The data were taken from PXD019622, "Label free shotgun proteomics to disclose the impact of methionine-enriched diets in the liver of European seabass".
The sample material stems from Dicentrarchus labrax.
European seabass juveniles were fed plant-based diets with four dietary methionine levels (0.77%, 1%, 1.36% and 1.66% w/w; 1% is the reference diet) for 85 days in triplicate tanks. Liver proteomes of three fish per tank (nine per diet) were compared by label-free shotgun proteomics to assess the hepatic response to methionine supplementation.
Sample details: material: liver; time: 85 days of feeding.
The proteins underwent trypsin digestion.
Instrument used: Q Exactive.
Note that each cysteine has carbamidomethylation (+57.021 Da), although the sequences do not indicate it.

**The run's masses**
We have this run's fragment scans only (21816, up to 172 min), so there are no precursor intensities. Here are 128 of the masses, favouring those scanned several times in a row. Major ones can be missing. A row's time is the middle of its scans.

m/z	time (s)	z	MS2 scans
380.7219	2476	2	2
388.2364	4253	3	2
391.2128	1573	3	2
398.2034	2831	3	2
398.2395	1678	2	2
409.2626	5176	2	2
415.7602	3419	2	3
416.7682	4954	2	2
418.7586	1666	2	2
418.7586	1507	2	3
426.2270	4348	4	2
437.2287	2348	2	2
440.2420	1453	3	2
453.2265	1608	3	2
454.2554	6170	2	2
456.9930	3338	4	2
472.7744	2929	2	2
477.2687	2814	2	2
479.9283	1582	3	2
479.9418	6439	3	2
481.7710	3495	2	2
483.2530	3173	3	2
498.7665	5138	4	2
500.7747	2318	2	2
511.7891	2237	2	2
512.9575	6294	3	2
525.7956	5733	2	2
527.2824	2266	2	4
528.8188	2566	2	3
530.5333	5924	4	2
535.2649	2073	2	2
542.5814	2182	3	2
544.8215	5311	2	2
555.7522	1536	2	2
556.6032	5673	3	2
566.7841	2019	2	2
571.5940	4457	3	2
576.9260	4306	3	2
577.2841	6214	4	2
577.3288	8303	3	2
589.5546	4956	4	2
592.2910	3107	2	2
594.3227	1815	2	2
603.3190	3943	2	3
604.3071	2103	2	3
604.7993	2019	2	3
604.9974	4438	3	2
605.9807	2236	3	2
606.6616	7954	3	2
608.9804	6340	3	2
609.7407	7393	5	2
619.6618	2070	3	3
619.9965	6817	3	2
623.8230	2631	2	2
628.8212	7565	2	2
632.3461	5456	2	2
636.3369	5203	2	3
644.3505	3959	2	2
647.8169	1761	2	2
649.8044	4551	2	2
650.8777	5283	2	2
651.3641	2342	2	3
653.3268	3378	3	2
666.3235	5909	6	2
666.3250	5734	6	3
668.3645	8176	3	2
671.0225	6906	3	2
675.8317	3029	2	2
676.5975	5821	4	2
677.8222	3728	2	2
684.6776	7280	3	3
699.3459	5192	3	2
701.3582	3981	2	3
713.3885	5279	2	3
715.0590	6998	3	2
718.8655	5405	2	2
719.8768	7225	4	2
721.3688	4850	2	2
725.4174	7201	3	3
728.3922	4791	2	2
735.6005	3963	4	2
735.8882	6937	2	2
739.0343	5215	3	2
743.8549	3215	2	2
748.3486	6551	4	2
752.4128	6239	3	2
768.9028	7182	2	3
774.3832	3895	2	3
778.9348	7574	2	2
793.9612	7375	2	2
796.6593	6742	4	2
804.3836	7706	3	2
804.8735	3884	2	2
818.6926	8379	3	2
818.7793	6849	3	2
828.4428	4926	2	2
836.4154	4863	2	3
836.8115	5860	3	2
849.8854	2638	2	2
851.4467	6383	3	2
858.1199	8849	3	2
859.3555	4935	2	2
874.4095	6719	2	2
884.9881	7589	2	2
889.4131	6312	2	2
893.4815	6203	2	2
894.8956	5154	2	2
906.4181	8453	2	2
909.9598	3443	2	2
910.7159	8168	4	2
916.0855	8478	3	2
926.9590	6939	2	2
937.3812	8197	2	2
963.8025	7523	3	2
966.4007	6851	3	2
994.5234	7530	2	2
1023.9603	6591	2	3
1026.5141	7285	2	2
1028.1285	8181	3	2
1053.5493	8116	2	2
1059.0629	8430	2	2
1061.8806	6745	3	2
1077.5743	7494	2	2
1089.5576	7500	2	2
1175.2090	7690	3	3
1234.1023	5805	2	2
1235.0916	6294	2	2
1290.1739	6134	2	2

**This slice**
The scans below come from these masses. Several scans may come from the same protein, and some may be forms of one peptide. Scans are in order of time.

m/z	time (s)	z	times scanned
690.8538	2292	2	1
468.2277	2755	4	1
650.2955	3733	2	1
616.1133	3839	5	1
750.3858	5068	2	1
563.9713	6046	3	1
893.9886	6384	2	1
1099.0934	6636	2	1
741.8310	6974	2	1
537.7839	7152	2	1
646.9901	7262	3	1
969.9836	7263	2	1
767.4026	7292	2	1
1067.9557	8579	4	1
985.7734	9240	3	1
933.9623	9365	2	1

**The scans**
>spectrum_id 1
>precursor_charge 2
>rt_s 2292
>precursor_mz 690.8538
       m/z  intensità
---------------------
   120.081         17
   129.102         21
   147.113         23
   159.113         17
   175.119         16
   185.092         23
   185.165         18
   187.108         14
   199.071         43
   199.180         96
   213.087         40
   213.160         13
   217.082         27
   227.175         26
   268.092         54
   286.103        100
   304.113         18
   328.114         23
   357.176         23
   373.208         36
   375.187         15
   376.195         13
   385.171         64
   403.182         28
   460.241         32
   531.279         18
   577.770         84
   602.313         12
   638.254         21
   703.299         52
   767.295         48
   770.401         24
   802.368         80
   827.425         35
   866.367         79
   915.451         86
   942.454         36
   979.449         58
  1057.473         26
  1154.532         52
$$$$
Proposed peptide: IIPDDGPAAASPEK
Confidence: very high, 99%
Source protein: 2-oxoglutarate dehydrogenase complex component E1 (OGDH, A0A8P4FZA4)
Fragment assignments: 129.10 y1-H2O, 147.11 y1, 199.18 a2, 227.18 b2, 328.11 int(PDD), 373.21 y3, 385.17 int(ASPE), 460.24 y4, 531.28 y5, 577.77 y12²⁺, 602.31 y6, 770.40 y8, 827.43 y9, 942.45 y10, 1057.47 y11, 1154.53 y12

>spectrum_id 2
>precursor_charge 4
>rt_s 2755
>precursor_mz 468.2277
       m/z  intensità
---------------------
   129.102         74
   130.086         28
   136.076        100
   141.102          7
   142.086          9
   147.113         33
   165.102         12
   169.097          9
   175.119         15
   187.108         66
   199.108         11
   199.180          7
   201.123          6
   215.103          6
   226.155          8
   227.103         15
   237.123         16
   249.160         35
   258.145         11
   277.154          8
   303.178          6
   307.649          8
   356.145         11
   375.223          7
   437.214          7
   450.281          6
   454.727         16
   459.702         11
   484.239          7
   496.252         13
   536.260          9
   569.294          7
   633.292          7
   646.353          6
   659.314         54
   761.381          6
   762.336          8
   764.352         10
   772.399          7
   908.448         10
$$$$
Proposed peptide: DVKPEETYFDRDVEK
Confidence: very high, 99%
Source protein: Hydroxymethylglutaryl-CoA synthase (hmgcs1, A0A8P4K822)
Fragment assignments: 129.10 y1-H2O, 130.09 y1-NH3, 136.08 immonium Y, 147.11 y1, 187.11 a2, 199.11 int(PE-CO), 215.10 b2, 226.16 int(KP), 227.10 int(PE), 258.15 y2-H2O, 356.15 int(PEE), 375.22 y3, 454.73 y7²⁺, 484.24 int(KPEE), 536.26 y8²⁺, 569.29 b5, 646.35 y5, 761.38 y6, 764.35 y12²⁺, 908.45 y7

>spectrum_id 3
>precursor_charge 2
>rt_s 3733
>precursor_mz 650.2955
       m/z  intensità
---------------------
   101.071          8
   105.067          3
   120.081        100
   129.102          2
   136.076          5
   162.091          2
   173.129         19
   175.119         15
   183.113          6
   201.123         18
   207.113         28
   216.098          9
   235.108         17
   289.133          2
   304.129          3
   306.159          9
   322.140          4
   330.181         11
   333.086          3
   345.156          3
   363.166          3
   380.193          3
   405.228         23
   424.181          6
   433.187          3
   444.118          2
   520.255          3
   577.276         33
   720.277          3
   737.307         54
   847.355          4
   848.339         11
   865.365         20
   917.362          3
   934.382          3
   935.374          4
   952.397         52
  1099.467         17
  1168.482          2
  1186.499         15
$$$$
Proposed peptide: ISFSQCGDVMR
Confidence: very high, 99%
Source protein: EF-hand domain-containing protein (zgc:153867, A0A8P4KNU3)
Fragment assignments: 101.07 immonium Q, 120.08 immonium F, 173.13 a2, 175.12 y1, 183.11 b2-H2O, 201.12 b2, 207.11 int(SF-CO), 216.10 int(SQ), 235.11 int(SF), 289.13 y2-NH3, 304.13 int(SFS-H2O), 306.16 y2, 322.14 int(SFS), 330.18 b3-H2O, 333.09 int(CGD), 345.16 int(FSQ-H2O), 363.17 int(FSQ), 405.23 y3, 424.18 y7-H2O²⁺, 433.19 y7²⁺, 520.26 y4, 577.28 y5, 720.28 y6-NH3, 737.31 y6, 847.36 y7-H2O, 848.34 y7-NH3, 865.37 y7, 934.38 y8-H2O, 935.37 y8-NH3, 952.40 y8, 1099.47 y9, 1168.48 y10-H2O, 1186.50 y10

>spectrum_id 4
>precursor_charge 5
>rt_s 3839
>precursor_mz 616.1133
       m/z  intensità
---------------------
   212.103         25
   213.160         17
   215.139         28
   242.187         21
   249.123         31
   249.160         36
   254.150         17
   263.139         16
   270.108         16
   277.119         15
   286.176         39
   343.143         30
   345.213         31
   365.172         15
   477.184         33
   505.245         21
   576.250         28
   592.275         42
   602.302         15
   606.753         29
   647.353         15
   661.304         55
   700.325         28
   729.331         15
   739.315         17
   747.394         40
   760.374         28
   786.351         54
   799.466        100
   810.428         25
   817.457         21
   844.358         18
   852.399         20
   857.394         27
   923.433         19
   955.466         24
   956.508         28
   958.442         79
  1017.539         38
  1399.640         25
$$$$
Proposed peptide: ALSDHHVYLEGTLLKPNMVTAGHSCPTK
Confidence: high, 90%
Source protein: Fructose-bisphosphate aldolase (A0A8C4F577)
Fragment assignments: 212.10 int(PN), 215.14 int(TL), 242.19 int(LK), 254.15 b3-H2O, 263.14 int(VY), 343.14 int(PNM), 345.21 y3, 365.17 y6²⁺, 477.18 int(SDHH), 505.25 y4, 592.28 y5, 661.30 b6, 700.33 y13²⁺, 729.33 y6, 760.37 b7, 786.35 y7, 857.39 y8, 923.43 b8, 958.44 y9, 1399.64 y13

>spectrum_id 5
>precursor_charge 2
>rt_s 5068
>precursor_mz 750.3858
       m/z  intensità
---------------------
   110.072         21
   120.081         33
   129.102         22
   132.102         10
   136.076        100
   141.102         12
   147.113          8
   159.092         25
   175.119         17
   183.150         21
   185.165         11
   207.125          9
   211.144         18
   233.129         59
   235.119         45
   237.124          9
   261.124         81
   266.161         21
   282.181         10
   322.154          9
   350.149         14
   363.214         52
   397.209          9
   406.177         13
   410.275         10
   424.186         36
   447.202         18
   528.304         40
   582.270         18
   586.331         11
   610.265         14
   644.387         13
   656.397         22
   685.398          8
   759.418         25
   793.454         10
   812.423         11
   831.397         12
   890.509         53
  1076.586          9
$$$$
Proposed peptide: YPYWPHKPIADL
Confidence: very high, 99%
Source protein: ATP synthase subunit d, mitochondrial (atp5pd, A0A8P4KGJ6)
Fragment assignments: 110.07 immonium H, 132.10 y1, 136.08 immonium Y, 159.09 immonium W, 183.15 int(PI-CO), 207.13 int(PH-CO), 211.14 int(PI), 233.13 a2, 235.12 int(PH), 261.12 b2, 266.16 int(HK), 282.18 int(PIA), 322.15 int(YW-CO), 350.15 int(YW), 363.21 int(PHK), 397.21 int(PIAD), 406.18 b3-H2O, 410.28 int(KPIA), 424.19 b3, 447.20 int(PYW), 528.30 y5, 582.27 a4, 610.27 b4, 644.39 int(PHKPIA), 656.40 y6, 793.45 y7, 890.51 y8, 1076.59 y9

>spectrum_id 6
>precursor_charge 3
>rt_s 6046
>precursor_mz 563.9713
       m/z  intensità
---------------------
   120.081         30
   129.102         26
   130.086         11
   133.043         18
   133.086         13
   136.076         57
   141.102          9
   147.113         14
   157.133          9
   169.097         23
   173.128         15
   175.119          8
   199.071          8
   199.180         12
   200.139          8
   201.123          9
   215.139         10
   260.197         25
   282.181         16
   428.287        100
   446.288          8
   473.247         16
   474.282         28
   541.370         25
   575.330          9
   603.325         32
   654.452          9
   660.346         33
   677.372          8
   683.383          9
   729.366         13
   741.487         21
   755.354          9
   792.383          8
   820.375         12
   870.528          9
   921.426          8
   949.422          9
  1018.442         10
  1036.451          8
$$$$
Proposed peptide: RFGLEGCESLIPALK
Confidence: very high, 99%
Source protein: 2-oxoglutarate dehydrogenase complex component E1 (OGDH, A0A8P4FZA4)
Fragment assignments: 120.08 immonium F, 129.10 y1-H2O, 130.09 y1-NH3, 133.04 immonium C(cam), 141.10 int(PA-CO), 147.11 y1, 169.10 int(PA), 173.13 int(SL-CO), 201.12 int(SL), 260.20 y2, 282.18 int(IPA), 428.29 y4, 446.29 a4, 474.28 b4, 541.37 y5, 575.33 a5, 603.33 b5, 654.45 y6, 660.35 b6, 741.49 y7, 792.38 a7, 820.38 b7, 870.53 y8, 921.43 a8, 949.42 b8, 1018.44 b9-H2O, 1036.45 b9

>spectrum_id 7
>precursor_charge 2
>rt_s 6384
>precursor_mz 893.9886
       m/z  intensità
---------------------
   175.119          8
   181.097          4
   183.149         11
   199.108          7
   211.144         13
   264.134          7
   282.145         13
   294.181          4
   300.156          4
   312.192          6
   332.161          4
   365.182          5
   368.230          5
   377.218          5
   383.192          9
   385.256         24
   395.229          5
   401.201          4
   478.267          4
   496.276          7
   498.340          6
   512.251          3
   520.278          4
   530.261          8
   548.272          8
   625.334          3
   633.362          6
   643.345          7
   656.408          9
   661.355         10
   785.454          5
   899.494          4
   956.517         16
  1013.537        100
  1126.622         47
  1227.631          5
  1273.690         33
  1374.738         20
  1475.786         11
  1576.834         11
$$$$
Proposed peptide: LPTTTFIGGNESALPLR
Confidence: very high, 99%
Source protein: 2-oxoglutarate dehydrogenase complex component E1 (OGDH, A0A8P4FZA4)
Fragment assignments: 175.12 y1, 181.10 int(PT-H2O), 183.15 a2, 199.11 int(PT), 211.14 b2, 282.15 int(PTT-H2O), 294.18 b3-H2O, 300.16 int(PTT), 312.19 b3, 368.23 y3-NH3, 385.26 y3, 395.23 b4-H2O, 401.20 int(PTTT), 496.28 b5-H2O, 498.34 y4, 548.27 int(PTTTF), 633.36 a6, 643.35 b6-H2O, 656.41 y6, 661.36 b6, 785.45 y7, 899.49 y8, 956.52 y9, 1013.54 y10, 1126.62 y11, 1273.69 y12, 1374.74 y13, 1475.79 y14, 1576.83 y15

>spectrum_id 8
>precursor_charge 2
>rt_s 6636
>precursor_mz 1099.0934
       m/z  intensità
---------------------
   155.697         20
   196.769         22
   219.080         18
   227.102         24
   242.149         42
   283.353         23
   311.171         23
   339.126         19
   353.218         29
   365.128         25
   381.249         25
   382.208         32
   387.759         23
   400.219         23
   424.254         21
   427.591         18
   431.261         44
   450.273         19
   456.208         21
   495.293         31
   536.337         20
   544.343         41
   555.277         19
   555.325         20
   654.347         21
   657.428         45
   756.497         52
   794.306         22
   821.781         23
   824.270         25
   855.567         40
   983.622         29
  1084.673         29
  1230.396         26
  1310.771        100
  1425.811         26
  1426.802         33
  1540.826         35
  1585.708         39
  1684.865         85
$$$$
Proposed peptide: LGAASIGSDDPETQVVLINAVK
Confidence: very high, 99%
Source protein: Talin 2a (tln2a, A0A8C4IQ23)
Fragment assignments: 227.10 int(PE), 242.15 b3, 382.21 b5-H2O, 400.22 b5, 431.26 y4, 456.21 int(PETQ), 495.29 b6-H2O, 544.34 y5, 555.28 int(PETQV), 654.35 int(PETQVV), 657.43 y6, 756.50 y7, 855.57 y8, 983.62 y9, 1084.67 y10, 1310.77 y12, 1540.83 y14, 1684.87 y16

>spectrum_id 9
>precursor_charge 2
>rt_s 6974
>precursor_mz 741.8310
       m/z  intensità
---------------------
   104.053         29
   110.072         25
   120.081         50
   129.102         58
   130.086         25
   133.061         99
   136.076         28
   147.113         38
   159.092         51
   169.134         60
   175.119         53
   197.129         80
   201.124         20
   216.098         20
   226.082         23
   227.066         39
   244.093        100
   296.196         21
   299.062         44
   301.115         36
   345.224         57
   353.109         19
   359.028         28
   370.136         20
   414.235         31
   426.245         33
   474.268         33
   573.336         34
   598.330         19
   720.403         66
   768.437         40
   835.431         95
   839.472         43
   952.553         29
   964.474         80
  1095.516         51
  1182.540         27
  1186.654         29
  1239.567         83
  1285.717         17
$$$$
Proposed peptide: DQGSMEDFVEGLR
Confidence: very high, 99%
Source protein: EF-hand domain-containing protein (zgc:153867, A0A8P4KNU3)
Fragment assignments: 104.05 immonium M, 120.08 immonium F, 175.12 y1, 216.10 a2, 226.08 b2-H2O, 227.07 b2-NH3, 244.09 b2, 301.12 b3, 345.22 y3, 370.14 b4-H2O, 474.27 y4, 573.34 y5, 720.40 y6, 835.43 y7, 964.47 y8, 1095.52 y9, 1182.54 y10, 1239.57 y11

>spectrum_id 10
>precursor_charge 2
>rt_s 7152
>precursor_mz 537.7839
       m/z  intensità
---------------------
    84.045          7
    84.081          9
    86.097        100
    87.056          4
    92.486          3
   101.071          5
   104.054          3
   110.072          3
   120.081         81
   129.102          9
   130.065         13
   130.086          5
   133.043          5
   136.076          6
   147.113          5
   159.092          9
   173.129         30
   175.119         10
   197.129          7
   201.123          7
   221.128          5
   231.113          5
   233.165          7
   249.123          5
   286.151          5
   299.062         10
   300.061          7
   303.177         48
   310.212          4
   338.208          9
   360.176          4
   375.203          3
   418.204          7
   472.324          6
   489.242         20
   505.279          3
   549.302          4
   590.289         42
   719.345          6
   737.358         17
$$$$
Proposed peptide: [Gln->pyro-Glu]-QLLFTADQR
Confidence: very high, 99%
Source protein: Fructose-bisphosphate aldolase (A0A8C4F577)
Fragment assignments: 84.05 a1, 86.10 immonium L/I, 101.07 immonium Q, 120.08 immonium F, 175.12 y1, 197.13 a2, 221.13 int(FT-CO), 231.11 int(FT-H2O), 249.12 int(FT), 286.15 y2-NH3, 303.18 y2, 310.21 a3, 338.21 b3, 360.18 y6-H2O²⁺, 418.20 y3, 489.24 y4, 590.29 y5, 719.35 y6-H2O, 737.36 y6

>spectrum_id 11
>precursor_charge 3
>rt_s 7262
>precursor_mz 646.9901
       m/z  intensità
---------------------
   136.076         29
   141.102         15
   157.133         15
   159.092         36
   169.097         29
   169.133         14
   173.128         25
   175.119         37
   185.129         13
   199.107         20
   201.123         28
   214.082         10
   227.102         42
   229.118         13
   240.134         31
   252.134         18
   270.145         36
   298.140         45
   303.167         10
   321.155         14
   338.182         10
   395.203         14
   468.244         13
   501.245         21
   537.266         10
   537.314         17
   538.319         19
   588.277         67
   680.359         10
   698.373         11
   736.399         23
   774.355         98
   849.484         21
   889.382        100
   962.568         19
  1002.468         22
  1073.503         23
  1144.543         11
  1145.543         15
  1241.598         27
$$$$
Proposed peptide: LSSLPEAPAAIDWSYYR
Confidence: very high, 99%
Source protein: a variant or close relative of ATP synthase subunit d, mitochondrial (atp5pd, A0A8P4KGJ6)
Fragment assignments: 136.08 immonium Y, 141.10 int(AP-CO), 157.13 int(AI-CO), 159.09 immonium W, 169.10 int(AP), 173.13 a2, 175.12 y1, 185.13 int(AI), 199.11 int(PE-CO), 201.12 b2, 227.10 int(PE), 229.12 int(ID), 240.13 int(APA), 270.15 b3-H2O, 298.14 int(PEA), 321.16 y2-NH3, 338.18 y2, 468.24 int(PAAID), 501.25 y3, 537.27 int(PEAPAA), 588.28 y4, 680.36 b7-H2O, 698.37 b7, 774.36 y5, 889.38 y6, 1002.47 y7, 1073.50 y8, 1144.54 y9, 1145.54 y9 isotope, 1241.60 y10

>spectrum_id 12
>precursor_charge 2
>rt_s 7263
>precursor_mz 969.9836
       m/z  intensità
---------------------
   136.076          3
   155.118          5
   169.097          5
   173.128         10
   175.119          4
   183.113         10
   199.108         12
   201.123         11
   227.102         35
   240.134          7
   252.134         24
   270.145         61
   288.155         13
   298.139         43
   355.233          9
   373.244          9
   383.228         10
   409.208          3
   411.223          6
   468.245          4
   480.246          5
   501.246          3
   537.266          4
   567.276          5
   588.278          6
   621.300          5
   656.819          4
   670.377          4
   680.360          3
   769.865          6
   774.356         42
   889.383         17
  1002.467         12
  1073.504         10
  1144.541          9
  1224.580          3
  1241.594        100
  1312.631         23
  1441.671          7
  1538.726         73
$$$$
Same neutral mass as scan 11, in a different charge state and at about the same time. Recurring here: that scan's y3, y4, y5, y6, y7, y8, y9 and y10.
Proposed peptide: LSSLPEAPAAIDWSYYR
Confidence: very high, 99%
Source protein: a variant or close relative of ATP synthase subunit d, mitochondrial (atp5pd, A0A8P4KGJ6)
Fragment assignments: 136.08 immonium Y, 169.10 int(AP), 173.13 a2, 175.12 y1, 183.11 b2-H2O, 199.11 int(PE-CO), 201.12 b2, 227.10 int(PE), 240.13 int(APA), 270.15 b3-H2O, 288.16 b3, 298.14 int(PEA), 383.23 b4-H2O, 411.22 int(LPEA), 468.25 int(PAAID), 501.25 y3, 537.27 int(PEAPAA), 588.28 y4, 621.30 y10²⁺, 656.82 y11²⁺, 680.36 b7-H2O, 769.87 y13²⁺, 774.36 y5, 889.38 y6, 1002.47 y7, 1073.50 y8, 1144.54 y9, 1241.59 y10, 1312.63 y11, 1441.67 y12, 1538.73 y13

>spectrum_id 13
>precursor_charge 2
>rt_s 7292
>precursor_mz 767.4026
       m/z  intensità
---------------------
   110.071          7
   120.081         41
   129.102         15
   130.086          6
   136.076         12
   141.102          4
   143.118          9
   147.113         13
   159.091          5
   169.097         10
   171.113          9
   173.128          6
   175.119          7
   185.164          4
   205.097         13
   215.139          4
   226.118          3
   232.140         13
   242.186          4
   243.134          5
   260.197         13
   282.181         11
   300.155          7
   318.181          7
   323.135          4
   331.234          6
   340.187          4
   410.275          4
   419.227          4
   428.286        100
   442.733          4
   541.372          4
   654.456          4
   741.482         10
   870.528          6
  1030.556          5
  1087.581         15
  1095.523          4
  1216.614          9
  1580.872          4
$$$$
Compared with scan 6, this peptide measures about 156.10 Da lighter. Shared peaks include that scan's y1, y2, y4, y5, y6, y7 and y8. Shifted by that mass: scan 6's b4 to 318.18 (b3 here).
Proposed peptide: FGLEGCESLIPALK
Confidence: very high, 99%
Source protein: 2-oxoglutarate dehydrogenase complex component E1 (OGDH, A0A8P4FZA4)
Fragment assignments: 120.08 immonium F, 129.10 y1-H2O, 130.09 y1-NH3, 141.10 int(PA-CO), 143.12 int(GL-CO), 147.11 y1, 169.10 int(PA), 171.11 int(GL), 205.10 b2, 215.14 int(LE-CO), 242.19 y2-H2O, 243.13 int(LE), 260.20 y2, 282.18 int(IPA), 300.16 int(GLE), 318.18 b3, 331.23 y3, 410.28 y4-H2O, 428.29 y4, 541.37 y5, 654.46 y6, 741.48 y7, 870.53 y8, 1030.56 y9, 1087.58 y10, 1216.61 y11

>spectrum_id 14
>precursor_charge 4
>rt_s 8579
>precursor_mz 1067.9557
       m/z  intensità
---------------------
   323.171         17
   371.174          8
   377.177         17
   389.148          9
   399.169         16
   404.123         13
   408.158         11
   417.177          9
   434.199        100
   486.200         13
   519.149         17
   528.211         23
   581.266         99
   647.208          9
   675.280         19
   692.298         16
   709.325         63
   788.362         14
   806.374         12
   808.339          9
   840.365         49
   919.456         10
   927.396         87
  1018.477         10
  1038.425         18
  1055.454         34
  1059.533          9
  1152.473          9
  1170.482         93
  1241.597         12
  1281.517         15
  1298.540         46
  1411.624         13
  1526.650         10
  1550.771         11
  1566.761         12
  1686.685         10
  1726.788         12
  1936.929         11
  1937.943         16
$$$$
Proposed peptide: EGVMEFLLANHPLDCPICDQGGECDLQDQSMQFGSDR
Confidence: very high, 99%
Source protein: NADH-ubiquinone oxidoreductase 75 kDa subunit, mitochondrial (A0A8C4P134)
Fragment assignments: 371.17 int(CPI), 377.18 y3, 389.15 int(LDC), 399.17 b4-H2O, 404.12 int(CDQ), 408.16 int(MEF), 417.18 b4, 434.20 y4, 486.20 int(PLDC), 528.21 b5-H2O, 581.27 y5, 675.28 b6-H2O, 692.30 y6-NH3, 709.33 y6, 788.36 b7-H2O, 806.37 b7, 840.37 y7, 919.46 b8, 927.40 y8, 1038.43 y9-NH3, 1055.45 y9, 1152.47 y10-H2O, 1170.48 y10, 1241.60 b11, 1281.52 y11-NH3, 1298.54 y11, 1411.62 y12, 1526.65 y13, 1566.76 b14, 1686.69 y14, 1726.79 b15, 1936.93 b17, 1937.94 b17 isotope

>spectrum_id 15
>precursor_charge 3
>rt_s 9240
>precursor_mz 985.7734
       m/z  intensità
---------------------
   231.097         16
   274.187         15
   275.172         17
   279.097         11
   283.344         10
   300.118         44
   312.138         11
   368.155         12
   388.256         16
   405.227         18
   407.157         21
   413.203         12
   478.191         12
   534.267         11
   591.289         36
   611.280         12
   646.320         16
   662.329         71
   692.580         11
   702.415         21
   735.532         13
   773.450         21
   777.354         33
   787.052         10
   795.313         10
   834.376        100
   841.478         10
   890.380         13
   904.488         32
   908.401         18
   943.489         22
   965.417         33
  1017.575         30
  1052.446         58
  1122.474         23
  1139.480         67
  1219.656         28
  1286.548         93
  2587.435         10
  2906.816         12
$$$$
Proposed peptide: YDQATDTIMTVTESIFSSMGDAGEMVR
Confidence: very high, 99%
Source protein: Talin 2a (tln2a, A0A8C4IQ23)
Fragment assignments: 231.10 int(TE), 274.19 y2, 279.10 b2, 405.23 y3, 407.16 b3, 478.19 b4, 534.27 y4, 591.29 y5, 662.33 y6, 777.35 y7, 795.31 b7, 834.38 y8, 890.38 b8-H2O, 908.40 b8, 965.42 y9, 1052.45 y10, 1122.47 b10-H2O, 1139.48 y11, 1286.55 y12

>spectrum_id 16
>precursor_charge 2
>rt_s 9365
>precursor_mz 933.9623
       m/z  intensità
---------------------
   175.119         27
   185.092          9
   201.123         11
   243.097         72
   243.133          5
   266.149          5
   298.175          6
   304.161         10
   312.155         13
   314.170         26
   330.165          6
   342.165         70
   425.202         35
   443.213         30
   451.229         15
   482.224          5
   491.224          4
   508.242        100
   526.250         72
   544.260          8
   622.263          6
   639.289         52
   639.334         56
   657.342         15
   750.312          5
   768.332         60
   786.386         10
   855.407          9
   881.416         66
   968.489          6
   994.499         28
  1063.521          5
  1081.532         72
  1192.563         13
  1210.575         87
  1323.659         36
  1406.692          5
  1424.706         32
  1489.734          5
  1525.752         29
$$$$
Proposed peptide: [Acetyl]-AEVTTLESLLEMGFER
Confidence: very high, 99%
Source protein: UBX domain protein 1 (ubxn1, A0A8C4ETL0)
Fragment assignments: 175.12 y1, 201.12 int(VT), 243.10 b2, 243.13 int(LE), 304.16 y2, 312.16 int(EVT-H2O), 314.17 a3, 330.17 int(EVT), 342.17 b3, 425.20 b4-H2O, 443.21 b4, 451.23 y3, 491.22 y4-NH3, 526.25 b5-H2O, 544.26 b5, 622.26 y5-NH3, 639.29 y5, 639.33 b6-H2O, 657.34 b6, 768.33 y6, 786.39 b7, 855.41 b8-H2O, 881.42 y7, 968.49 b9-H2O, 994.50 y8, 1063.52 y9-H2O, 1081.53 y9, 1192.56 y10-H2O, 1210.58 y10, 1323.66 y11, 1406.69 y12-H2O, 1424.71 y12, 1525.75 y13

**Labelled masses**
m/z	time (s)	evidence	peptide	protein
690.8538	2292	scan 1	IIPDDGPAAASPEK	OGDH
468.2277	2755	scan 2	DVKPEETYFDRDVEK	hmgcs1
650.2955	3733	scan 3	ISFSQCGDVMR	EF-hand domain-containing protein (A0A8P4KNU3)
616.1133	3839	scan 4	ALSDHHVYLEGTLLKPNMVTAGHSCPTK	Fructose-bisphosphate aldolase (A0A8C4F577)
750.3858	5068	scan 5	YPYWPHKPIADL	atp5pd
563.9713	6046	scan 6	RFGLEGCESLIPALK	OGDH
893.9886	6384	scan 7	LPTTTFIGGNESALPLR	OGDH
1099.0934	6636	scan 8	LGAASIGSDDPETQVVLINAVK	tln2a
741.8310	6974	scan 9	DQGSMEDFVEGLR	EF-hand domain-containing protein (A0A8P4KNU3)
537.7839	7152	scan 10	[Gln->pyro-Glu]-QLLFTADQR	Fructose-bisphosphate aldolase (A0A8C4F577)
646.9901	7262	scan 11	LSSLPEAPAAIDWSYYR	a variant or close relative of atp5pd
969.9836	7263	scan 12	LSSLPEAPAAIDWSYYR	a variant or close relative of atp5pd
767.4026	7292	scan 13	FGLEGCESLIPALK	OGDH
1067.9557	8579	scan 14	EGVMEFLLANHPLDCPICDQGGECDLQDQSMQFGSDR	NADH-ubiquinone oxidoreductase 75 kDa subunit, mitochondrial (A0A8C4P134)
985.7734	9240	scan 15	YDQATDTIMTVTESIFSSMGDAGEMVR	tln2a
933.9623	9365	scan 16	[Acetyl]-AEVTTLESLLEMGFER	ubxn1

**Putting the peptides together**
- Scans 1, 6, 7 and 13: 4 peptides of 2-oxoglutarate dehydrogenase complex component E1 (OGDH, A0A8P4FZA4). These scans cover residues 210-226, 299-313 and 905-918 of its 1044 residues.
- Scans 3 and 9: 2 peptides of EF-hand domain-containing protein (zgc:153867, A0A8P4KNU3). These scans cover residues 85-95 and 140-152 of its 209 residues.
- Scans 4 and 10: 2 peptides of Fructose-bisphosphate aldolase (A0A8C4F577). These scans cover residues 96-104 and 251-278 of its 398 residues.
- Scans 5, 11 and 12: 2 peptides of ATP synthase subunit d, mitochondrial (atp5pd, A0A8P4KGJ6) or of its close relatives.
- Scans 8 and 15: 2 peptides of Talin 2a (tln2a, A0A8C4IQ23). These scans cover residues 821-847 and 2085-2106 of its 2562 residues.